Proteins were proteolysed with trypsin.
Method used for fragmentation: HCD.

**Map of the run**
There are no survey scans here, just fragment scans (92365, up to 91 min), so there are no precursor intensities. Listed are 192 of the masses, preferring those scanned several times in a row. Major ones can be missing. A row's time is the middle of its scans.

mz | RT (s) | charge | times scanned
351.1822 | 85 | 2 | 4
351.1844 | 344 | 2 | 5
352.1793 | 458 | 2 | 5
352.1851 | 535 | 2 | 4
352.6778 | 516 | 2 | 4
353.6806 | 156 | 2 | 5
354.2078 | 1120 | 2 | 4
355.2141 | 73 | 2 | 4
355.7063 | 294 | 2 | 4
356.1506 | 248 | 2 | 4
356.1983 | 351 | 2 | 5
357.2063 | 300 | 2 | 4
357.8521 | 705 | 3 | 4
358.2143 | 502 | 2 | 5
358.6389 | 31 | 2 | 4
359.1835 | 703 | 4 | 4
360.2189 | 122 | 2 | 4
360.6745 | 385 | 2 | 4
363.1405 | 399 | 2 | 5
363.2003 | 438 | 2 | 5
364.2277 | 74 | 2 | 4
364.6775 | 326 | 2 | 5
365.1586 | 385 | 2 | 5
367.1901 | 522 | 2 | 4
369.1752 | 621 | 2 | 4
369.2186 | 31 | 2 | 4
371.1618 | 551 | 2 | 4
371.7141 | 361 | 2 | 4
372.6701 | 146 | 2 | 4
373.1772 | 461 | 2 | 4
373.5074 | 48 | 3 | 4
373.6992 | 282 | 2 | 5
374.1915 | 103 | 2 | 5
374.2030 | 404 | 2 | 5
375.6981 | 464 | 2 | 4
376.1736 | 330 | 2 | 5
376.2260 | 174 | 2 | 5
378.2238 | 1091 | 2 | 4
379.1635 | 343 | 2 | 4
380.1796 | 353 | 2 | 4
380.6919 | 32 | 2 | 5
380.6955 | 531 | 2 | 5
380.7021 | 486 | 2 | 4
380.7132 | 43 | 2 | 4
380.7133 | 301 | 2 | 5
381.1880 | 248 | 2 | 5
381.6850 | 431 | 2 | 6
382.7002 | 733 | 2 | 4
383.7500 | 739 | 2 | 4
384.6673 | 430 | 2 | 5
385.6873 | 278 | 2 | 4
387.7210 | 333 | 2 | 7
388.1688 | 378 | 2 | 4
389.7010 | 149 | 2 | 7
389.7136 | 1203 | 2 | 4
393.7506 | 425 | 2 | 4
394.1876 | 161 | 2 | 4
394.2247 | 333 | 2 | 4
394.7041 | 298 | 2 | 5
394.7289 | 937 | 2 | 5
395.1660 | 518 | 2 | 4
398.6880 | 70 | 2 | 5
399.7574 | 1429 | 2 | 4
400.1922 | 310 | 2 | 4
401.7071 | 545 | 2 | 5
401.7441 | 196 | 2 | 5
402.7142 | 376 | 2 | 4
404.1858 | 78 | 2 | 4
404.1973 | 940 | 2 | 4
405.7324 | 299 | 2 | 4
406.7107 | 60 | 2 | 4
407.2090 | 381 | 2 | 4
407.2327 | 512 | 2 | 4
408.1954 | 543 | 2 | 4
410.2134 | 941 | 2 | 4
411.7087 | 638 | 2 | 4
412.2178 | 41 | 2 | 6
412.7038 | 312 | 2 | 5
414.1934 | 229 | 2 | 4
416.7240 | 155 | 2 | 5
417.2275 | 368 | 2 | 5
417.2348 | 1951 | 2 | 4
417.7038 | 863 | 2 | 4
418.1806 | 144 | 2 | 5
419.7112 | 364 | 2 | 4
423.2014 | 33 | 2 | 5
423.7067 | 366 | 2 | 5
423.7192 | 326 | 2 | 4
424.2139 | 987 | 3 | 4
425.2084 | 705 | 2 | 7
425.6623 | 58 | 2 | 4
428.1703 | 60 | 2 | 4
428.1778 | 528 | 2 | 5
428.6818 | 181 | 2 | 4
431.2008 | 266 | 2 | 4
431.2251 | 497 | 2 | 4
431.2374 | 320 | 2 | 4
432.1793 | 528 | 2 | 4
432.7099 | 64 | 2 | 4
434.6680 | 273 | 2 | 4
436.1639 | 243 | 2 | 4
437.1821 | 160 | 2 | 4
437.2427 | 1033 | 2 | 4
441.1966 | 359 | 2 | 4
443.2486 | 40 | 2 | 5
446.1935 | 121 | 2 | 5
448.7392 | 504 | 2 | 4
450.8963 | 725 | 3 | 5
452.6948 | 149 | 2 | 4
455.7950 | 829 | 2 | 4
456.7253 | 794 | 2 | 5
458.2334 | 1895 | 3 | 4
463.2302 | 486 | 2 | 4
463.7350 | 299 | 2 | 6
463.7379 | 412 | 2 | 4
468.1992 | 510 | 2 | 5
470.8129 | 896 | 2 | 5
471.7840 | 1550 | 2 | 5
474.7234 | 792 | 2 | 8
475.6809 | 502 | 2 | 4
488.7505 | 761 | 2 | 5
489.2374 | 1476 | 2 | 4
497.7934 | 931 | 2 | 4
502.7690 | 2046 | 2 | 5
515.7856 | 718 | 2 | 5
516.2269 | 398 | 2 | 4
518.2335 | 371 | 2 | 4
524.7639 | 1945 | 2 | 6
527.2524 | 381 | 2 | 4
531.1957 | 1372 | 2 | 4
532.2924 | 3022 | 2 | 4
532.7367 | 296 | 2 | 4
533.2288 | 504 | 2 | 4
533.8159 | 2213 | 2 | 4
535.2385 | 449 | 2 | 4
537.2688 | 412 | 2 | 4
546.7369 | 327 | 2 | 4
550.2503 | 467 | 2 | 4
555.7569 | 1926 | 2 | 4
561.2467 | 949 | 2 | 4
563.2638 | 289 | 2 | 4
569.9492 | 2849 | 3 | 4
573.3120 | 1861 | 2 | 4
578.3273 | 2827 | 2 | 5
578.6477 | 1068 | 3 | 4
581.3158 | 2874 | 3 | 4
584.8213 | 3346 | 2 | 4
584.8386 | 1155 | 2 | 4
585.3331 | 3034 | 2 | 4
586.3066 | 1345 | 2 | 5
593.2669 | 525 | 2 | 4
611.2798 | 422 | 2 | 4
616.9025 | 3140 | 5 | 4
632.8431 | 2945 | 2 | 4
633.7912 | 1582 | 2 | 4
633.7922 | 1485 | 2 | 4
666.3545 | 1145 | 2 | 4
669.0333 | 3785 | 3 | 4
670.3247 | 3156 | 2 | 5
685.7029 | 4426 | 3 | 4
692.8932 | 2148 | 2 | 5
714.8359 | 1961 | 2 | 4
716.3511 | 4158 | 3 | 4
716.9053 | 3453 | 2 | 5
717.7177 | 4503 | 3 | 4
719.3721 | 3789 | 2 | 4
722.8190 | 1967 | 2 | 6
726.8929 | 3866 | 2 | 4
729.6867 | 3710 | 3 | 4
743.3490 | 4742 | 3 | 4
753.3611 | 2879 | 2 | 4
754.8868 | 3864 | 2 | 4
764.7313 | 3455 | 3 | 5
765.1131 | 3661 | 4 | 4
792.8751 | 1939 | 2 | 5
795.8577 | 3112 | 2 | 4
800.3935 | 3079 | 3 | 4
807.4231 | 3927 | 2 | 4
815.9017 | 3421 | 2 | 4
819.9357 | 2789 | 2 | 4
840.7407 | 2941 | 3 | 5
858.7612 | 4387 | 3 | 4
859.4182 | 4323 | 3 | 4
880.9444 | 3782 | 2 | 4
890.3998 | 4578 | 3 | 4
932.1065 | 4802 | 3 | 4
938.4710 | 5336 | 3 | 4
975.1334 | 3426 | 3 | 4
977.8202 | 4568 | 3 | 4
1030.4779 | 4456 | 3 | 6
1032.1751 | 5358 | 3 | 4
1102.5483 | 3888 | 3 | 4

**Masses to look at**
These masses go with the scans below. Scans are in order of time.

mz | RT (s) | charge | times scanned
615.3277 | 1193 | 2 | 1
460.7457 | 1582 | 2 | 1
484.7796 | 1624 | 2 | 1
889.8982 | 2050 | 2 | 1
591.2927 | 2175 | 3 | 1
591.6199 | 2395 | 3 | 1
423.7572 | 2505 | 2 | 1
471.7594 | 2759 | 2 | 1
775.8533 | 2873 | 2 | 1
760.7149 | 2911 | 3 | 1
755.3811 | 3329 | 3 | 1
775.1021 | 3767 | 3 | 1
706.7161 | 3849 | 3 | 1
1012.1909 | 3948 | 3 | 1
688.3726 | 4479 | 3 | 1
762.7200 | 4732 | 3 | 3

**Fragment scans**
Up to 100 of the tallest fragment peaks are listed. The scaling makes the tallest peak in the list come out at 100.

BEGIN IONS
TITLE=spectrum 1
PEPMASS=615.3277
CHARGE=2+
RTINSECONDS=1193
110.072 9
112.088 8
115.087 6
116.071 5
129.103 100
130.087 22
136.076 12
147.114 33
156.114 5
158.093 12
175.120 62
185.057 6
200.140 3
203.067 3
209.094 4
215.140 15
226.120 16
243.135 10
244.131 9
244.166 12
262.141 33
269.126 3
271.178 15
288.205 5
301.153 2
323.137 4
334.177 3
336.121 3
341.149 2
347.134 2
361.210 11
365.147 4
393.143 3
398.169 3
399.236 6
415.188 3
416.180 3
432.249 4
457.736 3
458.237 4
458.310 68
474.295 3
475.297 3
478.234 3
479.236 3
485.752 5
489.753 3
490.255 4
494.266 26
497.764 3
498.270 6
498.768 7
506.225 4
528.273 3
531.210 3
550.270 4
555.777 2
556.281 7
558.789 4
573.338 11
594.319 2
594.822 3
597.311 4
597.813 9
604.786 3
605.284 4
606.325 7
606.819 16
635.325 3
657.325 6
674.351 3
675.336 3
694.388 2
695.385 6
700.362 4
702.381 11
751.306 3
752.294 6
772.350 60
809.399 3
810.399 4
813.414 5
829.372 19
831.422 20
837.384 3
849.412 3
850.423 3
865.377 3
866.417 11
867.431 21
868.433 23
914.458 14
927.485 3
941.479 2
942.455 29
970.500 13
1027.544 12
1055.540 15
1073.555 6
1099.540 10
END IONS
Putative IDs: {"LEREEEGVLR": "good"}
Assignments: y(1) = 175.120, b(8) = 942.455, y(8) 2+ = 494.266, y(7) = 831.422, precursor-NH3 2+ = 606.819, b(9) = 1055.540, a(2) = 215.140, y(2)-NH3 = 271.178, a(8) = 914.458, y(8)-NH3 = 970.500, a(9) = 1027.544, y(1)-NH3 = 158.093, y(5) = 573.338, y(6) = 702.381, y(9)-NH3 = 1099.540, b(2) = 243.135, imm R-NH3 = 112.088, precursor-H2O 2+ = 606.325, b(5) = 657.325, b(3) = 399.236, y(7)-H2O = 813.414, y(2) = 288.205, y(8)-NH3 2+ = 485.752, y(9) 2+ = 558.789, y(9)-NH3 2+ = 550.270

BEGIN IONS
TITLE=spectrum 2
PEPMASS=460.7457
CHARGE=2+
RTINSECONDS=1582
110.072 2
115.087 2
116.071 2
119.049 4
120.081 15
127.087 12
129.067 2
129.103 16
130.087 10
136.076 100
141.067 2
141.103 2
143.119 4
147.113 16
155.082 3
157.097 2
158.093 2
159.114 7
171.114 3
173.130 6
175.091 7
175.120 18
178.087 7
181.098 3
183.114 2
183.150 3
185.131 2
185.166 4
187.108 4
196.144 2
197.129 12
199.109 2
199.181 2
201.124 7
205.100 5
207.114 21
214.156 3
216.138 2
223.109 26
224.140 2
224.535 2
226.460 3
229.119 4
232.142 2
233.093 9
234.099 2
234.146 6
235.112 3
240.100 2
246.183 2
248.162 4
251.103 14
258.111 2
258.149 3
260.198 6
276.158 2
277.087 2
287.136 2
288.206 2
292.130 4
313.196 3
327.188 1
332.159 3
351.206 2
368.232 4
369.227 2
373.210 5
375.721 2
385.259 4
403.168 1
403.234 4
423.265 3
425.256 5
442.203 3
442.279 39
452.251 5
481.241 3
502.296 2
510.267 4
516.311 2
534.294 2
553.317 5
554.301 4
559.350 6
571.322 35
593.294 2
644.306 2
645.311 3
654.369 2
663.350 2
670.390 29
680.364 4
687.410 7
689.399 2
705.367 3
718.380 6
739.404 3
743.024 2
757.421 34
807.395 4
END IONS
Putative IDs: {"YSVEGPLR": "firm"}
Assignments: imm Y = 136.076, y(4) = 442.279, y(5) = 571.322, y(7) = 757.421, y(6) = 670.390, a(2) = 223.109, y(1) = 175.120, b(2) = 251.103, internal GP-CO = 127.087, b(2)-H2O = 233.093, internal VE-CO = 201.124, internal SV-CO = 159.114, y(4)-NH3 = 425.256, y(3) = 385.259, y(3)-NH3 = 368.232, internal SV = 187.108, internal VE = 229.119, y(5)-NH3 = 554.301, internal GP = 155.082, b(3)-H2O = 332.159, y(2) = 288.206, y(1)-NH3 = 158.093, y(6)-NH3 2+ = 327.188

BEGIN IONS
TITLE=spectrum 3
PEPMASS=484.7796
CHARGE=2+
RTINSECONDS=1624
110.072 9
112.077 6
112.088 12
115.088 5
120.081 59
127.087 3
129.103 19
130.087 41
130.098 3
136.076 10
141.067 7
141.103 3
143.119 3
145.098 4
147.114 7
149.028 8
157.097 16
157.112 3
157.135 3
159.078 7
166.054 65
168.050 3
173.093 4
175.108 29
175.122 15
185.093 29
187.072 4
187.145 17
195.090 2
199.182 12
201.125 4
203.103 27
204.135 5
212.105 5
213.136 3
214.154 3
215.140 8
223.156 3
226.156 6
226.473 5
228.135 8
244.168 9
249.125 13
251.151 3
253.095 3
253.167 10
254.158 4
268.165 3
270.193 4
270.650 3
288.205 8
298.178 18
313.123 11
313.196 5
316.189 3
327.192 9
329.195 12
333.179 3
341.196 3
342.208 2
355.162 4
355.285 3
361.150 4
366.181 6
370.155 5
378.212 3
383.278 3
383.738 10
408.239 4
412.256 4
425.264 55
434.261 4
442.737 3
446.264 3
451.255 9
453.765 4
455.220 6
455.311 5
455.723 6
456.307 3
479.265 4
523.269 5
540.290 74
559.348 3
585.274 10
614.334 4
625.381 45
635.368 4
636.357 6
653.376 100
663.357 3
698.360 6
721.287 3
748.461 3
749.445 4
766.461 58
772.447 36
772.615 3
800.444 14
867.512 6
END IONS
Putative IDs: {"TTLLDHIR": "firm"}
Assignments: y(5) = 653.376, y(4) = 540.290, y(6) = 766.461, y(3) = 425.264, a(2) = 175.108, b(2)-H2O = 185.093, b(2) = 203.103, b(3)-H2O = 298.178, internal TL-CO = 187.145, y(1) = 175.122, imm R-NH3 = 112.088, y(6) 2+ = 383.738, imm H = 110.072, y(5) 2+ = 327.192, internal TL = 215.140, y(2) = 288.205, y(7) = 867.512, y(5)-NH3 = 636.357, internal LDH = 366.181, y(4)-NH3 = 523.269, y(2)-H2O = 270.193, y(3)-NH3 = 408.239, internal LLDH = 479.265, y(7) 2+ = 434.261, y(6)-NH3 = 749.445, y(5)-H2O = 635.368, y(6)-H2O = 748.461, internal HI = 251.151, b(3) = 316.189, b(6)-H2O = 663.357, internal DH = 253.095, y(4) 2+ = 270.650, internal HI-CO = 223.156

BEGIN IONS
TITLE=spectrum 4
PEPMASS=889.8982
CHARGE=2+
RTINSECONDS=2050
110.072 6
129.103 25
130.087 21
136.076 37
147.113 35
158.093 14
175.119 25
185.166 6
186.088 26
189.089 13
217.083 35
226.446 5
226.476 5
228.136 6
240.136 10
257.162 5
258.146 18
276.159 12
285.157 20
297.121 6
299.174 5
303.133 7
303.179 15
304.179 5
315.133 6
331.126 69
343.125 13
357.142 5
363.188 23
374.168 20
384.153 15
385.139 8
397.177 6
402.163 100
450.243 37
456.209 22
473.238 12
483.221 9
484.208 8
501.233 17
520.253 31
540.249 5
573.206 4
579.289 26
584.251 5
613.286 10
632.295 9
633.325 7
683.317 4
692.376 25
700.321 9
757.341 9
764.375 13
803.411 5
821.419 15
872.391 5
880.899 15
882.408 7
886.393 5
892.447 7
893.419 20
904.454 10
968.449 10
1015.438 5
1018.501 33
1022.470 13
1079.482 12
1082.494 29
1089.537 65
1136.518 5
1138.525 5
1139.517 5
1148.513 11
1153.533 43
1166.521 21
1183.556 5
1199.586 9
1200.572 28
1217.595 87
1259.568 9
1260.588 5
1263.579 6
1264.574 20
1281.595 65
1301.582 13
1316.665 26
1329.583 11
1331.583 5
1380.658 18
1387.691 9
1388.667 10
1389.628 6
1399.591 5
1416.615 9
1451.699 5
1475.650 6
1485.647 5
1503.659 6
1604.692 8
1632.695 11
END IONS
Putative IDs: {"RFTDLMEEGSYSSEK": "firm"}
Assignments: imm Y = 136.076, y(1) = 147.113, b(4) = 520.253, y(1)-H2O = 129.103, y(3) = 363.188, b(10) = 1166.521, y(1)-NH3 = 130.087, b(7) = 893.419, y(2)-H2O = 258.146, precursor-H2O 2+ = 880.899, a(11) = 1301.582, b(6) = 764.375, b(8) = 1022.470, b(9) = 1079.482, y(2) = 276.159, b(10)-H2O = 1148.513, b(11) = 1329.583, b(14) = 1632.695, y(5) = 613.286, y(7) = 757.341, b(12) = 1416.615, y(6) = 700.321, y(11) = 1259.568, y(14)-H2O = 1604.692, b(5) = 633.325, b(13) = 1503.659, y(13) = 1475.650, b(13)-H2O = 1485.647, b(12)-NH3 = 1399.591, y(8) = 886.393, b(9) 2+ = 540.249, b(2) = 304.179, y(9) = 1015.438, a(10) = 1138.525

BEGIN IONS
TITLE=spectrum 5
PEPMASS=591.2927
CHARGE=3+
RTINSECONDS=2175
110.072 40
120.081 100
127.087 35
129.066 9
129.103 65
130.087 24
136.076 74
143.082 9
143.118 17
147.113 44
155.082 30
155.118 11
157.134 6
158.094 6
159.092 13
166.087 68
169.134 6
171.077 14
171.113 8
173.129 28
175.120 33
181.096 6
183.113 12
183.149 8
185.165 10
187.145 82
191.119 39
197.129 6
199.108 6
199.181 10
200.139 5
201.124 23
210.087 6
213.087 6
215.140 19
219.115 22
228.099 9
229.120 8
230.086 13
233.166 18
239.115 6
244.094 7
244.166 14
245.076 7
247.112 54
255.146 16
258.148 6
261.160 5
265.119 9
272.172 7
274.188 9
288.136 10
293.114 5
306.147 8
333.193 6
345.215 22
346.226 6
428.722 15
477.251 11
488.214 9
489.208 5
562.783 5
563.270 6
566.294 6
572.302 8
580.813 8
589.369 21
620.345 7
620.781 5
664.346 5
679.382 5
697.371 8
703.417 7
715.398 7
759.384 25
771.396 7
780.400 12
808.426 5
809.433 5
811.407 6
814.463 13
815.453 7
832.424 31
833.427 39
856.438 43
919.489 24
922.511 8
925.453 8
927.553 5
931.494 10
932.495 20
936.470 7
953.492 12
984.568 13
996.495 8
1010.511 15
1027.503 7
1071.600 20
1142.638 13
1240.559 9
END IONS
Putative IDs: {"AFSLIDEANNGHLNEK": "firm"}
Assignments: imm F = 120.081, y(1)-H2O = 129.103, y(1) = 147.113, imm H = 110.072, a(2) = 191.119, y(1)-NH3 = 130.087, b(2) = 219.115, b(3)-H2O = 288.136, y(11) = 1240.559, y(6) = 697.371, b(3) = 306.147, y(8) = 925.453, y(9) = 996.495, y(7) = 811.407, y(2)-H2O = 258.148, y(10) 2+ = 563.270, y(11) 2+ = 620.781

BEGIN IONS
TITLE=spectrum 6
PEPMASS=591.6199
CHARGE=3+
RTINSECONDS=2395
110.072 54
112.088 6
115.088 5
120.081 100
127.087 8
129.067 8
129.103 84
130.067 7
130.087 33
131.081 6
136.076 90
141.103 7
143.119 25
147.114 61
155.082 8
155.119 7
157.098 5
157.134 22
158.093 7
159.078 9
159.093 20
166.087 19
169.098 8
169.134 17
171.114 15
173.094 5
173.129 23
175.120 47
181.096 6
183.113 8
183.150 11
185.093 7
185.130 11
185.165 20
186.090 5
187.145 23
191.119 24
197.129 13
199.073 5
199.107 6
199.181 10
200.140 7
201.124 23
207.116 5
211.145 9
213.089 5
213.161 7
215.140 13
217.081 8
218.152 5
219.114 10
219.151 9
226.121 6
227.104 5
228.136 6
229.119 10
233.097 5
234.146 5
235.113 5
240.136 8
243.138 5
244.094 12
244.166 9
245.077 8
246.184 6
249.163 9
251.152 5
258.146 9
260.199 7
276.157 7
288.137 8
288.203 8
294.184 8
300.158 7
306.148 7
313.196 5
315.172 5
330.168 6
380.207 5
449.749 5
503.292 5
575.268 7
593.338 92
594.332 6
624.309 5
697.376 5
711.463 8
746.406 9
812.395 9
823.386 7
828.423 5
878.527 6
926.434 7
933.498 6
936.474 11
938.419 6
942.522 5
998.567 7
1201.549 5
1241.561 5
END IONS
Compared with scan 5, the neutral mass is about 0.98 Da heavier. Recurring here: that scan's b(2), b(3), y(1) and y(6). Moved by the same mass: that scan's y(7) to 812.395, y(8) to 926.434, y(11) to 1241.561.
Putative IDs: {"AFSLIDEANN(deam)GHLNEK": "firm"}
Assignments: imm F = 120.081, y(1)-H2O = 129.103, y(1) = 147.114, imm H = 110.072, y(1)-NH3 = 130.087, a(2) = 191.119, b(2) = 219.114, y(2)-H2O = 258.146, y(7) = 812.395, b(3)-H2O = 288.137, y(2)-NH3 2+ = 130.067, y(8) = 926.434, y(2) = 276.157, b(3) = 306.148, y(6) = 697.376, y(4)-H2O 2+ = 243.138, y(4) = 503.292, y(11) = 1241.561

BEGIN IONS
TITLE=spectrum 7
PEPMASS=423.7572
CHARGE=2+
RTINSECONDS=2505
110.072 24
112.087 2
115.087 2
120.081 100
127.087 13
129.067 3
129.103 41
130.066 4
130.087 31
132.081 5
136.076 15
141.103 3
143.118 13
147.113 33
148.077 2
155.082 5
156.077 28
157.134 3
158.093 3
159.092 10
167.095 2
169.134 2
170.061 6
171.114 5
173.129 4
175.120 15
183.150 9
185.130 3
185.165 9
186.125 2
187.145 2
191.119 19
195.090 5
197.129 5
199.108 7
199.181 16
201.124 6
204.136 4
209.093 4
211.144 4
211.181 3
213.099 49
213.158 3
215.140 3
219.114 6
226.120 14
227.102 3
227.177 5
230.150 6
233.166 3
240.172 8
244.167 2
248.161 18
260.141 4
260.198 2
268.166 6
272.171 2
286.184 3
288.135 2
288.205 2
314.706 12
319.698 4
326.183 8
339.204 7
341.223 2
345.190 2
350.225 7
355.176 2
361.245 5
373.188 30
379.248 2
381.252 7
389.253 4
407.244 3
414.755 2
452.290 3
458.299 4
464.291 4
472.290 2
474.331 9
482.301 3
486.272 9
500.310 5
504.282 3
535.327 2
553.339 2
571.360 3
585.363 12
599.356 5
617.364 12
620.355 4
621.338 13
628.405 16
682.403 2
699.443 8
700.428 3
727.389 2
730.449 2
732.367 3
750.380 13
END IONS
Putative IDs: {"QPFLLTK": "fair"}
Assignments: imm F = 120.081, y(1)-H2O = 129.103, y(1) = 147.113, y(1)-NH3 = 130.087, b(3) = 373.188, y(2) = 248.161, b(2) = 226.120, b(4) = 486.272, y(4) = 474.331, y(2)-H2O = 230.150, y(3) = 361.245, b(5) = 599.356, b(2)-NH3 = 209.093, a(5) = 571.360, a(3) = 345.190, precursor-H2O 2+ = 414.755, b(3)-H2O = 355.176

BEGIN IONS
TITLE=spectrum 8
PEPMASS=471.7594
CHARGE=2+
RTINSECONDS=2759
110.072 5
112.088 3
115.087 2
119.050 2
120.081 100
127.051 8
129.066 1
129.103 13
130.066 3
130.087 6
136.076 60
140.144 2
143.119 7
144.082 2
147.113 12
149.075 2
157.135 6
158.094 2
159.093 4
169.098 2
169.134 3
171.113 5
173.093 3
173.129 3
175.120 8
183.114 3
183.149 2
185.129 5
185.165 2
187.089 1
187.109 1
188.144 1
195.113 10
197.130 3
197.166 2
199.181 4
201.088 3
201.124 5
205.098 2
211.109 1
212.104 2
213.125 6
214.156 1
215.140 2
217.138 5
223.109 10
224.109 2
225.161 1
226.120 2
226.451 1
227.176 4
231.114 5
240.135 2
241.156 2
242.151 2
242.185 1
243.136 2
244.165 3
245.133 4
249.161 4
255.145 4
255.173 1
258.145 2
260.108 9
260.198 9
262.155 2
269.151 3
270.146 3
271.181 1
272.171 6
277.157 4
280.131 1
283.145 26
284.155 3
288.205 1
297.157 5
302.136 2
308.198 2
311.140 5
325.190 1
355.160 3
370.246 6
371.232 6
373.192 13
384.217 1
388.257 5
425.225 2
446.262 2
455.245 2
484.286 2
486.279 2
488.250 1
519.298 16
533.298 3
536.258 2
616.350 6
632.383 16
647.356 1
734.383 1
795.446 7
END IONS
Putative IDs: {"FYIMQLK": "firm"}
Assignments: imm F = 120.081, imm Y = 136.076, a(2) = 283.145, y(5) = 632.383, y(4) = 519.298, y(1)-H2O = 129.103, internal IMQ = 373.192, y(1) = 147.113, y(2) = 260.198, internal MQ = 260.108, y(6) = 795.446, y(3)-NH3 = 371.232, y(1)-NH3 = 130.087, y(3)-H2O = 370.246, b(2) = 311.140, y(3) = 388.257, internal IM-CO = 217.138, internal YI-CO = 249.161, internal YI = 277.157, internal IM = 245.133, internal QL = 242.151, internal YIMQ = 536.258, internal IMQL = 486.279, internal QL-CO = 214.156, y(2)-H2O = 242.185

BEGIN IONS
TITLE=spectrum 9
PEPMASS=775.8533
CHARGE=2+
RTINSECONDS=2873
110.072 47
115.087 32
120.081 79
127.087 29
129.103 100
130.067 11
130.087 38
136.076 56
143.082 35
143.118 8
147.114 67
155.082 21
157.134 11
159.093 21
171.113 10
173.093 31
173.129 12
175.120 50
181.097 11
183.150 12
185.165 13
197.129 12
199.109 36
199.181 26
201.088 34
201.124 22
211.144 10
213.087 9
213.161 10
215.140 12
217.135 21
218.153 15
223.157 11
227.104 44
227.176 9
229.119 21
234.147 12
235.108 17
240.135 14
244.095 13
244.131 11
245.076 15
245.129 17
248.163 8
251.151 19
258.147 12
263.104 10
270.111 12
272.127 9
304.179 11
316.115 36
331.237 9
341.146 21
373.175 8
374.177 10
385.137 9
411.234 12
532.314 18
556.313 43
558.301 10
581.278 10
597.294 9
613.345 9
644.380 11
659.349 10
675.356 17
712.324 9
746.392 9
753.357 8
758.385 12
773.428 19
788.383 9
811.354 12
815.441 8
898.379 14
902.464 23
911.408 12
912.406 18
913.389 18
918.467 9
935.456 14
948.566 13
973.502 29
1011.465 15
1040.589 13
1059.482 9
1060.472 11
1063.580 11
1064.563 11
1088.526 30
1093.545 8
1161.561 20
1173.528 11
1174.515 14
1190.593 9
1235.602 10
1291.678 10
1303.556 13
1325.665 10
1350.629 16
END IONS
Putative IDs: {"AEDFDAEENELLR": "firm"}
Assignments: imm F = 120.081, y(1) = 175.120, b(3) = 316.115, b(2) = 201.088, a(2) = 173.093, y(9) = 1088.526, y(8) = 973.502, y(7) = 902.464, y(6) = 773.428, y(11) = 1350.629, y(5) = 644.380, y(10) = 1235.602
Probable co-eluting peptide: GPDGDVIDADFTDSK/2 at m/z 776.35, with y(1) = 147.114, b(2) = 155.082, y(2) = 234.147, b(3) = 270.111, y(5) = 597.294, y(6) = 712.324, y(9) = 1011.465

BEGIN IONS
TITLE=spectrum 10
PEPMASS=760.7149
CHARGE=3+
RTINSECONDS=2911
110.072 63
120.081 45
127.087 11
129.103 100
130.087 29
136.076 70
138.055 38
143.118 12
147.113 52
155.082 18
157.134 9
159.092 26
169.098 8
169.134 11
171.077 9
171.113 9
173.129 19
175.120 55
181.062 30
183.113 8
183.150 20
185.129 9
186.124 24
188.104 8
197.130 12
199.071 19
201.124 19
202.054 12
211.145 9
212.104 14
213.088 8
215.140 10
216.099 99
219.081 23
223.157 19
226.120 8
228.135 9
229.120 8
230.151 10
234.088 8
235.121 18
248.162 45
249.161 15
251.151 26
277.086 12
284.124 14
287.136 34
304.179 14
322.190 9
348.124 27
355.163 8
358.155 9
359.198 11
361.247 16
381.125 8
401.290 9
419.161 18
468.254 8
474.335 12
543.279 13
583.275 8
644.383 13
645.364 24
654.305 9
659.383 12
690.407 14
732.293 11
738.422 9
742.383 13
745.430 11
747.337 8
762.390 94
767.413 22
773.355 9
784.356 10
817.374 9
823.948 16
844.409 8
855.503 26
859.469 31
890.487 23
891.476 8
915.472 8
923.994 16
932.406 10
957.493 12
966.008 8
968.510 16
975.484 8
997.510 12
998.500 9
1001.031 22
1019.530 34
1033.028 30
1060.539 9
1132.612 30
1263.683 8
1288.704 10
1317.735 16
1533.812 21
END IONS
Putative IDs: {"SQAM(ox)EAISEGKLEEASELLTK": "firm"}
Assignments: y(1)-H2O = 129.103, b(2) = 216.099, y(1) = 147.113, y(2) = 248.162, b(3) = 287.136, y(9) = 1019.530, y(16) 2+ = 859.469, y(19) 2+ = 1033.028, y(10) = 1132.612, y(1)-NH3 = 130.087, internal AM(ox)E = 348.124, y(8) = 890.487, y(19)-CH4SO 2+ = 1001.031, y(14) 2+ = 767.413, y(14) = 1533.812, b(2)-NH3 = 199.071, internal AM(ox)EA = 419.161, y(3) = 361.247, y(15) 2+ = 823.948, y(12) = 1317.735, y(17) 2+ = 923.994, y(6) = 690.407, y(18) 2+ = 997.510, y(4) = 474.335, y(2)-H2O = 230.151, b(7) = 747.337, a(2) = 188.104, y(17)-NH3 2+ = 915.472
Probable co-eluting peptide: APISQQLPGESDQDYADFSSK/3 at m/z 761.68, with b(2) = 169.098, y(5) = 583.275, b(7) = 738.422, y(7) = 817.374, y(8) = 932.406

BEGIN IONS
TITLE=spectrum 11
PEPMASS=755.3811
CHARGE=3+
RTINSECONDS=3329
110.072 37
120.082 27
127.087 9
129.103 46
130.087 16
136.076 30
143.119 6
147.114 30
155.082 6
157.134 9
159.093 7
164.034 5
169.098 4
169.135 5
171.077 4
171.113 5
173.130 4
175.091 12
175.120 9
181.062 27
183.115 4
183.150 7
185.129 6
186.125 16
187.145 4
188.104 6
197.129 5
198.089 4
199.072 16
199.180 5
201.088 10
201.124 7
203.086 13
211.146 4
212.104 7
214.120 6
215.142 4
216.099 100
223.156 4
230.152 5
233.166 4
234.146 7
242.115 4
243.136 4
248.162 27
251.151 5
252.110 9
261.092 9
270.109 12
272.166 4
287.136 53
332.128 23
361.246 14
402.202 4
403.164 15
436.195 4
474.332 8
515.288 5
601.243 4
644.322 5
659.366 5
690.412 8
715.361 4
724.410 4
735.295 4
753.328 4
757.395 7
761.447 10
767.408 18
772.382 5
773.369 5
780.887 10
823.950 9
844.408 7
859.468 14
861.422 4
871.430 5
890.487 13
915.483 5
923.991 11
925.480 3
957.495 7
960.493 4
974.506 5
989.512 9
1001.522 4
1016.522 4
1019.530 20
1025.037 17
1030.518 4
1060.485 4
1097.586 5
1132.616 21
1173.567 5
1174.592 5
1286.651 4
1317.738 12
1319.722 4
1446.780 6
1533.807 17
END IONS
Compared with scan 10, this peptide measures about 16.00 Da lighter. The peaks in common include that scan's y(9), y(10), y(12), y(14), y(14) 2+, y(15) 2+, y(16) 2+ and y(17) 2+. Moved by the same mass, divided by the ion's charge: scan 10's y(18) 2+ to 989.512, y(19) 2+ to 1025.037.
Putative IDs: {"SQAMEAISEGKLEEASELLTK": "firm"}
Assignments: b(2) = 216.099, b(3) = 287.136, y(1)-H2O = 129.103, y(1) = 147.114, y(2) = 248.162, internal AME = 332.128, y(10) = 1132.616, y(9) = 1019.530, y(14) 2+ = 767.408, y(14) = 1533.807, y(19) 2+ = 1025.037, internal GK = 186.125, y(1)-NH3 = 130.087, b(2)-NH3 = 199.072, internal AMEA = 403.164, y(3) = 361.246, y(16) 2+ = 859.468, y(8) = 890.487, internal AM = 203.086, b(3)-NH3 = 270.109, y(12) = 1317.738, internal AM-CO = 175.091, y(17) 2+ = 923.991, y(7) = 761.447, internal EA = 201.088, y(18) 2+ = 989.512, y(15) 2+ = 823.950, internal AI-CO = 157.134, internal ME = 261.092, y(4) = 474.332, y(6) = 690.412, internal IS = 201.124, internal AI = 185.129, a(2) = 188.104, y(13) = 1446.780, y(12) 2+ = 659.366, internal LT-H2O = 197.129, y(2)-H2O = 230.152, y(17)-NH3 2+ = 915.483, y(9)-H2O = 1001.522, internal LT = 215.142, b(2)-H2O = 198.089, internal LT-CO = 187.145, internal IS-CO = 173.130, internal SEGK = 402.202, y(19)-NH3 2+ = 1016.522, internal IS-H2O = 183.115, internal LE = 243.136

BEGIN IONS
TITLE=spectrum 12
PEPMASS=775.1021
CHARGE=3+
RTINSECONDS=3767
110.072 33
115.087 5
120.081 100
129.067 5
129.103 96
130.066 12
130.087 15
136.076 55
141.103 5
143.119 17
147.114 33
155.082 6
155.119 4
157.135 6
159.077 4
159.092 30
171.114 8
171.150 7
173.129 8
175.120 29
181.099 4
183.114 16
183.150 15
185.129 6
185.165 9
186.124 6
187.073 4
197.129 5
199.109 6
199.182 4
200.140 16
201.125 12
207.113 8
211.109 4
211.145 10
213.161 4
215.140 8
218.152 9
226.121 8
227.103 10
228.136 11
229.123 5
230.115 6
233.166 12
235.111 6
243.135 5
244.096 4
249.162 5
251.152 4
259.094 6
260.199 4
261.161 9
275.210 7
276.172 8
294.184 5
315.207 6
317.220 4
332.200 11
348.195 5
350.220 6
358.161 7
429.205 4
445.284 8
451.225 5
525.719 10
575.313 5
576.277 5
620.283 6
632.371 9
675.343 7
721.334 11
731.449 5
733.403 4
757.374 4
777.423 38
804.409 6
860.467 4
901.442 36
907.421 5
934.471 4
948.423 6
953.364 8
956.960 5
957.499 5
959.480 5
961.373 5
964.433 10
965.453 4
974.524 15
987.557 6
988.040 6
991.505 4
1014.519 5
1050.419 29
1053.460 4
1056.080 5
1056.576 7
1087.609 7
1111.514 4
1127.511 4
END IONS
Putative IDs: {"VLHLVRPFLSFLPEVQSADR": "good"}
Assignments: imm F = 120.081, y(8) = 901.442, imm H = 110.072, y(1) = 175.120, a(2) = 185.165, y(6) = 675.343, y(18) 2+ iso1 = 1056.576, y(17) 2+ = 987.557, b(3) = 350.220, y(5) = 576.277, y(9) = 1014.519, y(8) 2+ = 451.225, internal FLS = 348.195, y(18) 2+ = 1056.080, b(2) = 213.161, y(3) 2+ = 181.099

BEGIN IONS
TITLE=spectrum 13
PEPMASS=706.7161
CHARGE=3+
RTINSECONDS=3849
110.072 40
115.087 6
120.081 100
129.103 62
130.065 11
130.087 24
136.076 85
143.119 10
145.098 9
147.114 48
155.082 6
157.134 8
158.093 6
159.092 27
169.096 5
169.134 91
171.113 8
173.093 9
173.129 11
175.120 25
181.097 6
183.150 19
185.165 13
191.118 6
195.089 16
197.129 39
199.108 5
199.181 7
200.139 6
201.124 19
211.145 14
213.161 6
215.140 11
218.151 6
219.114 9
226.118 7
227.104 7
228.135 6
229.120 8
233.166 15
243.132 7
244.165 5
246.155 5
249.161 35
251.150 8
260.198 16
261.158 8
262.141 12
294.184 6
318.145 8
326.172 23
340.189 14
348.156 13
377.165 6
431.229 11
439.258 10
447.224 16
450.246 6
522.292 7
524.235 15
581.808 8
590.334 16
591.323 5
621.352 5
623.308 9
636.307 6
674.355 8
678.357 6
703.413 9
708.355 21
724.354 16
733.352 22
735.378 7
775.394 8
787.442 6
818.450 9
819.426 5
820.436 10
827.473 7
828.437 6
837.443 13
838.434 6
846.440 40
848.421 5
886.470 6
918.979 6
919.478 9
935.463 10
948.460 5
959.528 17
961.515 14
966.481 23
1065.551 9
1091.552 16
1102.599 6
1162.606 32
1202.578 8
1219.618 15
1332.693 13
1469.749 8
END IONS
Putative IDs: {"PVPLEIHIQGVDIANFEAR": "firm"}
Assignments: imm F = 120.081, a(2) = 169.134, imm H = 110.072, b(2) = 197.129, y(1) = 175.120, internal PLEIH = 590.334, y(10) = 1091.552, y(11) = 1219.618, y(17) 2+ = 961.515, internal PLE = 340.189, internal FEA = 348.156, y(12) = 1332.693, y(7) = 820.436, y(8) = 935.463, internal VPLE = 439.258, internal PLEIHI = 703.413, y(11)-NH3 = 1202.578, y(13) = 1469.749, y(13) 2+ = 735.378, y(1)-NH3 = 158.093, b(3) = 294.184, y(5) = 636.307, y(2) = 246.155

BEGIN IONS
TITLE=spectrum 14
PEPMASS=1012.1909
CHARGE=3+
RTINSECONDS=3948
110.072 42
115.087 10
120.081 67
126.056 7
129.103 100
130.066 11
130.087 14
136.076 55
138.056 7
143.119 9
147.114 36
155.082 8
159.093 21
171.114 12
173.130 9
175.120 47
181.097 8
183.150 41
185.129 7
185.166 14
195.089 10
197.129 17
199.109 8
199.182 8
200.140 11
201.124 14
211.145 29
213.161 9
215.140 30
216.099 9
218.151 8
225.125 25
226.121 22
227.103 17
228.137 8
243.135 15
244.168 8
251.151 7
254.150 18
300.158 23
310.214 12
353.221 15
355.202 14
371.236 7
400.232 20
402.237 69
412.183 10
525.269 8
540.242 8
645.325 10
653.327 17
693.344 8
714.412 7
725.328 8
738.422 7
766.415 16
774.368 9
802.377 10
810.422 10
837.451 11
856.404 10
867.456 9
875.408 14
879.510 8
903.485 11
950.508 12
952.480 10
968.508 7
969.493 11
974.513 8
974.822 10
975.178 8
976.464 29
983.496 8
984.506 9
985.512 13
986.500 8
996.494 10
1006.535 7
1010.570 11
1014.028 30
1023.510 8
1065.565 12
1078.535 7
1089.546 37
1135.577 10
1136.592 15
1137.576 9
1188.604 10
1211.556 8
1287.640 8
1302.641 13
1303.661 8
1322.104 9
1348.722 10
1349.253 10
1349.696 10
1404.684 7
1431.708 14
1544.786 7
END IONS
Putative IDs: {"LPQGEQLLADAPEKIENVLTTEQDPSAK": "firm"}
Assignments: y(1)-H2O = 129.103, y(4) = 402.237, a(2) = 183.150, y(10) = 1089.546, y(1) = 147.114, b(2) = 211.145, y(9) = 976.464, internal LAD = 300.158, b(6) = 653.327, b(7) = 766.415, b(11) = 1136.592, y(1)-NH3 = 130.087, y(8) = 875.408, internal PEK = 355.202, y(2)-NH3 = 201.124, y(13) = 1431.708, y(18) 2+ = 985.512, b(10) = 1065.565, y(2)-H2O = 200.140, y(11) = 1188.604, internal PQGE = 412.183, y(6) = 645.325, y(7) = 774.368, internal PQGEQ = 540.242, y(2) = 218.151, b(5) = 525.269, a(7) = 738.422, y(14) = 1544.786, y(20) 2+ = 1078.535

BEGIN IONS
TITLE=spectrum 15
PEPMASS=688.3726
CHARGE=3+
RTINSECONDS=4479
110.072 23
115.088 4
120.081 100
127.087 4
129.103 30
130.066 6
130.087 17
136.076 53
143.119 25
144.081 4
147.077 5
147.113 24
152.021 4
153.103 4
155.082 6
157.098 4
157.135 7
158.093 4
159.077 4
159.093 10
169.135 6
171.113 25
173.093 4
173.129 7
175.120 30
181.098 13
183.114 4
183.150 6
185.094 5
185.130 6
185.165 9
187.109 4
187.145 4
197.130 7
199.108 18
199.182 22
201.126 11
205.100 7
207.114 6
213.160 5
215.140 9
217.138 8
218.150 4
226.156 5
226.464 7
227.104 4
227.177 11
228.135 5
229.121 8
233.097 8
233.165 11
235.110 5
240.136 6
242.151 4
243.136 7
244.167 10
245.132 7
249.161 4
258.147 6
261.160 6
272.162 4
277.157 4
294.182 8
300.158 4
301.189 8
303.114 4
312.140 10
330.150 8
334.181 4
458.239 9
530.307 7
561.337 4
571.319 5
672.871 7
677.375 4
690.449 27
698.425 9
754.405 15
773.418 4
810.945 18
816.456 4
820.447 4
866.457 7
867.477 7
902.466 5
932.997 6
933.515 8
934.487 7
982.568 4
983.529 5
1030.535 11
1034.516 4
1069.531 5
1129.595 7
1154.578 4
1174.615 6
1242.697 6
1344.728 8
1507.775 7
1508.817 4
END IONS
Putative IDs: {"PTMILYGIDNIRDLFGPK": "firm"}
Assignments: imm F = 120.081, imm Y = 136.076, y(1)-H2O = 129.103, a(2) = 171.113, y(1) = 147.113, b(2) = 199.108, y(14) 2+ = 810.945, y(1)-NH3 = 130.087, y(13) 2+ = 754.405, b(2)-H2O = 181.098, y(2) = 244.167, b(3)-H2O = 312.140, b(3) = 330.150, y(3) = 301.189, y(12) = 1344.728, y(12) 2+ = 672.871, y(9) 2+ = 530.307, y(15) 2+ = 867.477, y(13) = 1507.775, y(10) = 1174.615, y(16) 2+ = 932.997, y(17) 2+ = 983.529, y(2)-H2O = 226.156, y(5) = 561.337

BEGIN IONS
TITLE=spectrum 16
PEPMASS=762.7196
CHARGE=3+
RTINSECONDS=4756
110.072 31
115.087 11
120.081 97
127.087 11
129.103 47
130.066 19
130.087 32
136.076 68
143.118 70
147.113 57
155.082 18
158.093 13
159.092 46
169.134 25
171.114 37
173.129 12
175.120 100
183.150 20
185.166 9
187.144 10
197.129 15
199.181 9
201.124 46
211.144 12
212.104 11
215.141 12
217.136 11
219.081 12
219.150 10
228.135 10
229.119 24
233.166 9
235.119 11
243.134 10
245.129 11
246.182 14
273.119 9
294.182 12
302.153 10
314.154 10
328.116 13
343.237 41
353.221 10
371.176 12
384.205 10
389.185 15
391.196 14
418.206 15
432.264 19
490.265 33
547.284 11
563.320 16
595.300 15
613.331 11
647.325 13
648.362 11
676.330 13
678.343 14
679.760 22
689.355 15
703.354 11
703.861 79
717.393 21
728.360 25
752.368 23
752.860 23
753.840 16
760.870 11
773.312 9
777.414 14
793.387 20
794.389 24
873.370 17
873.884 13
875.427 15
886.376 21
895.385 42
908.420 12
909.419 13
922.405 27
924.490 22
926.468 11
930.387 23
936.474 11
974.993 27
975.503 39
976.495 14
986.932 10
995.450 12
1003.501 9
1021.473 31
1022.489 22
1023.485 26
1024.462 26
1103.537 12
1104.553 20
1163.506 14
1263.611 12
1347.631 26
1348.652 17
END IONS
Putative IDs: {"VHFPNPDDVIEVFVDGYPVK": "firm"}
Assignments: imm F = 120.081, imm Y = 136.076, y(1) = 147.113, y(1)-H2O = 129.103, y(3) = 343.237, y(1)-NH3 = 130.087, imm H = 110.072, b(9) = 1021.473, b(8) = 922.405, y(8) = 924.490, y(5) = 563.320, b(5) = 595.300, y(7) = 777.414, y(2) = 246.182, y(6) = 678.343, internal PDD = 328.116, b(11) = 1263.611, b(3) = 384.205

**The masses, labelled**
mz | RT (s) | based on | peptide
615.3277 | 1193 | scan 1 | LEREEEGVLR
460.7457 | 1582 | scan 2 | YSVEGPLR
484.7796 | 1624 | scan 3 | TTLLDHIR
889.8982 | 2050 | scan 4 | RFTDLMEEGSYSSEK
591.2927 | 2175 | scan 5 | AFSLIDEANNGHLNEK
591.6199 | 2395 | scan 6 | AFSLIDEANN(deam)GHLNEK
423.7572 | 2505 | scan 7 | QPFLLTK (uncertain)
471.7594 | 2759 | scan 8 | FYIMQLK
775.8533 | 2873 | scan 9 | AEDFDAEENELLR
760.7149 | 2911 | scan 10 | SQAM(ox)EAISEGKLEEASELLTK
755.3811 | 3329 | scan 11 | SQAMEAISEGKLEEASELLTK
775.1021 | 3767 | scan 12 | VLHLVRPFLSFLPEVQSADR
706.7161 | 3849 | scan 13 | PVPLEIHIQGVDIANFEAR
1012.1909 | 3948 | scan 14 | LPQGEQLLADAPEKIENVLTTEQDPSAK
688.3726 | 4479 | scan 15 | PTMILYGIDNIRDLFGPK
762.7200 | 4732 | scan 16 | VHFPNPDDVIEVFVDGYPVK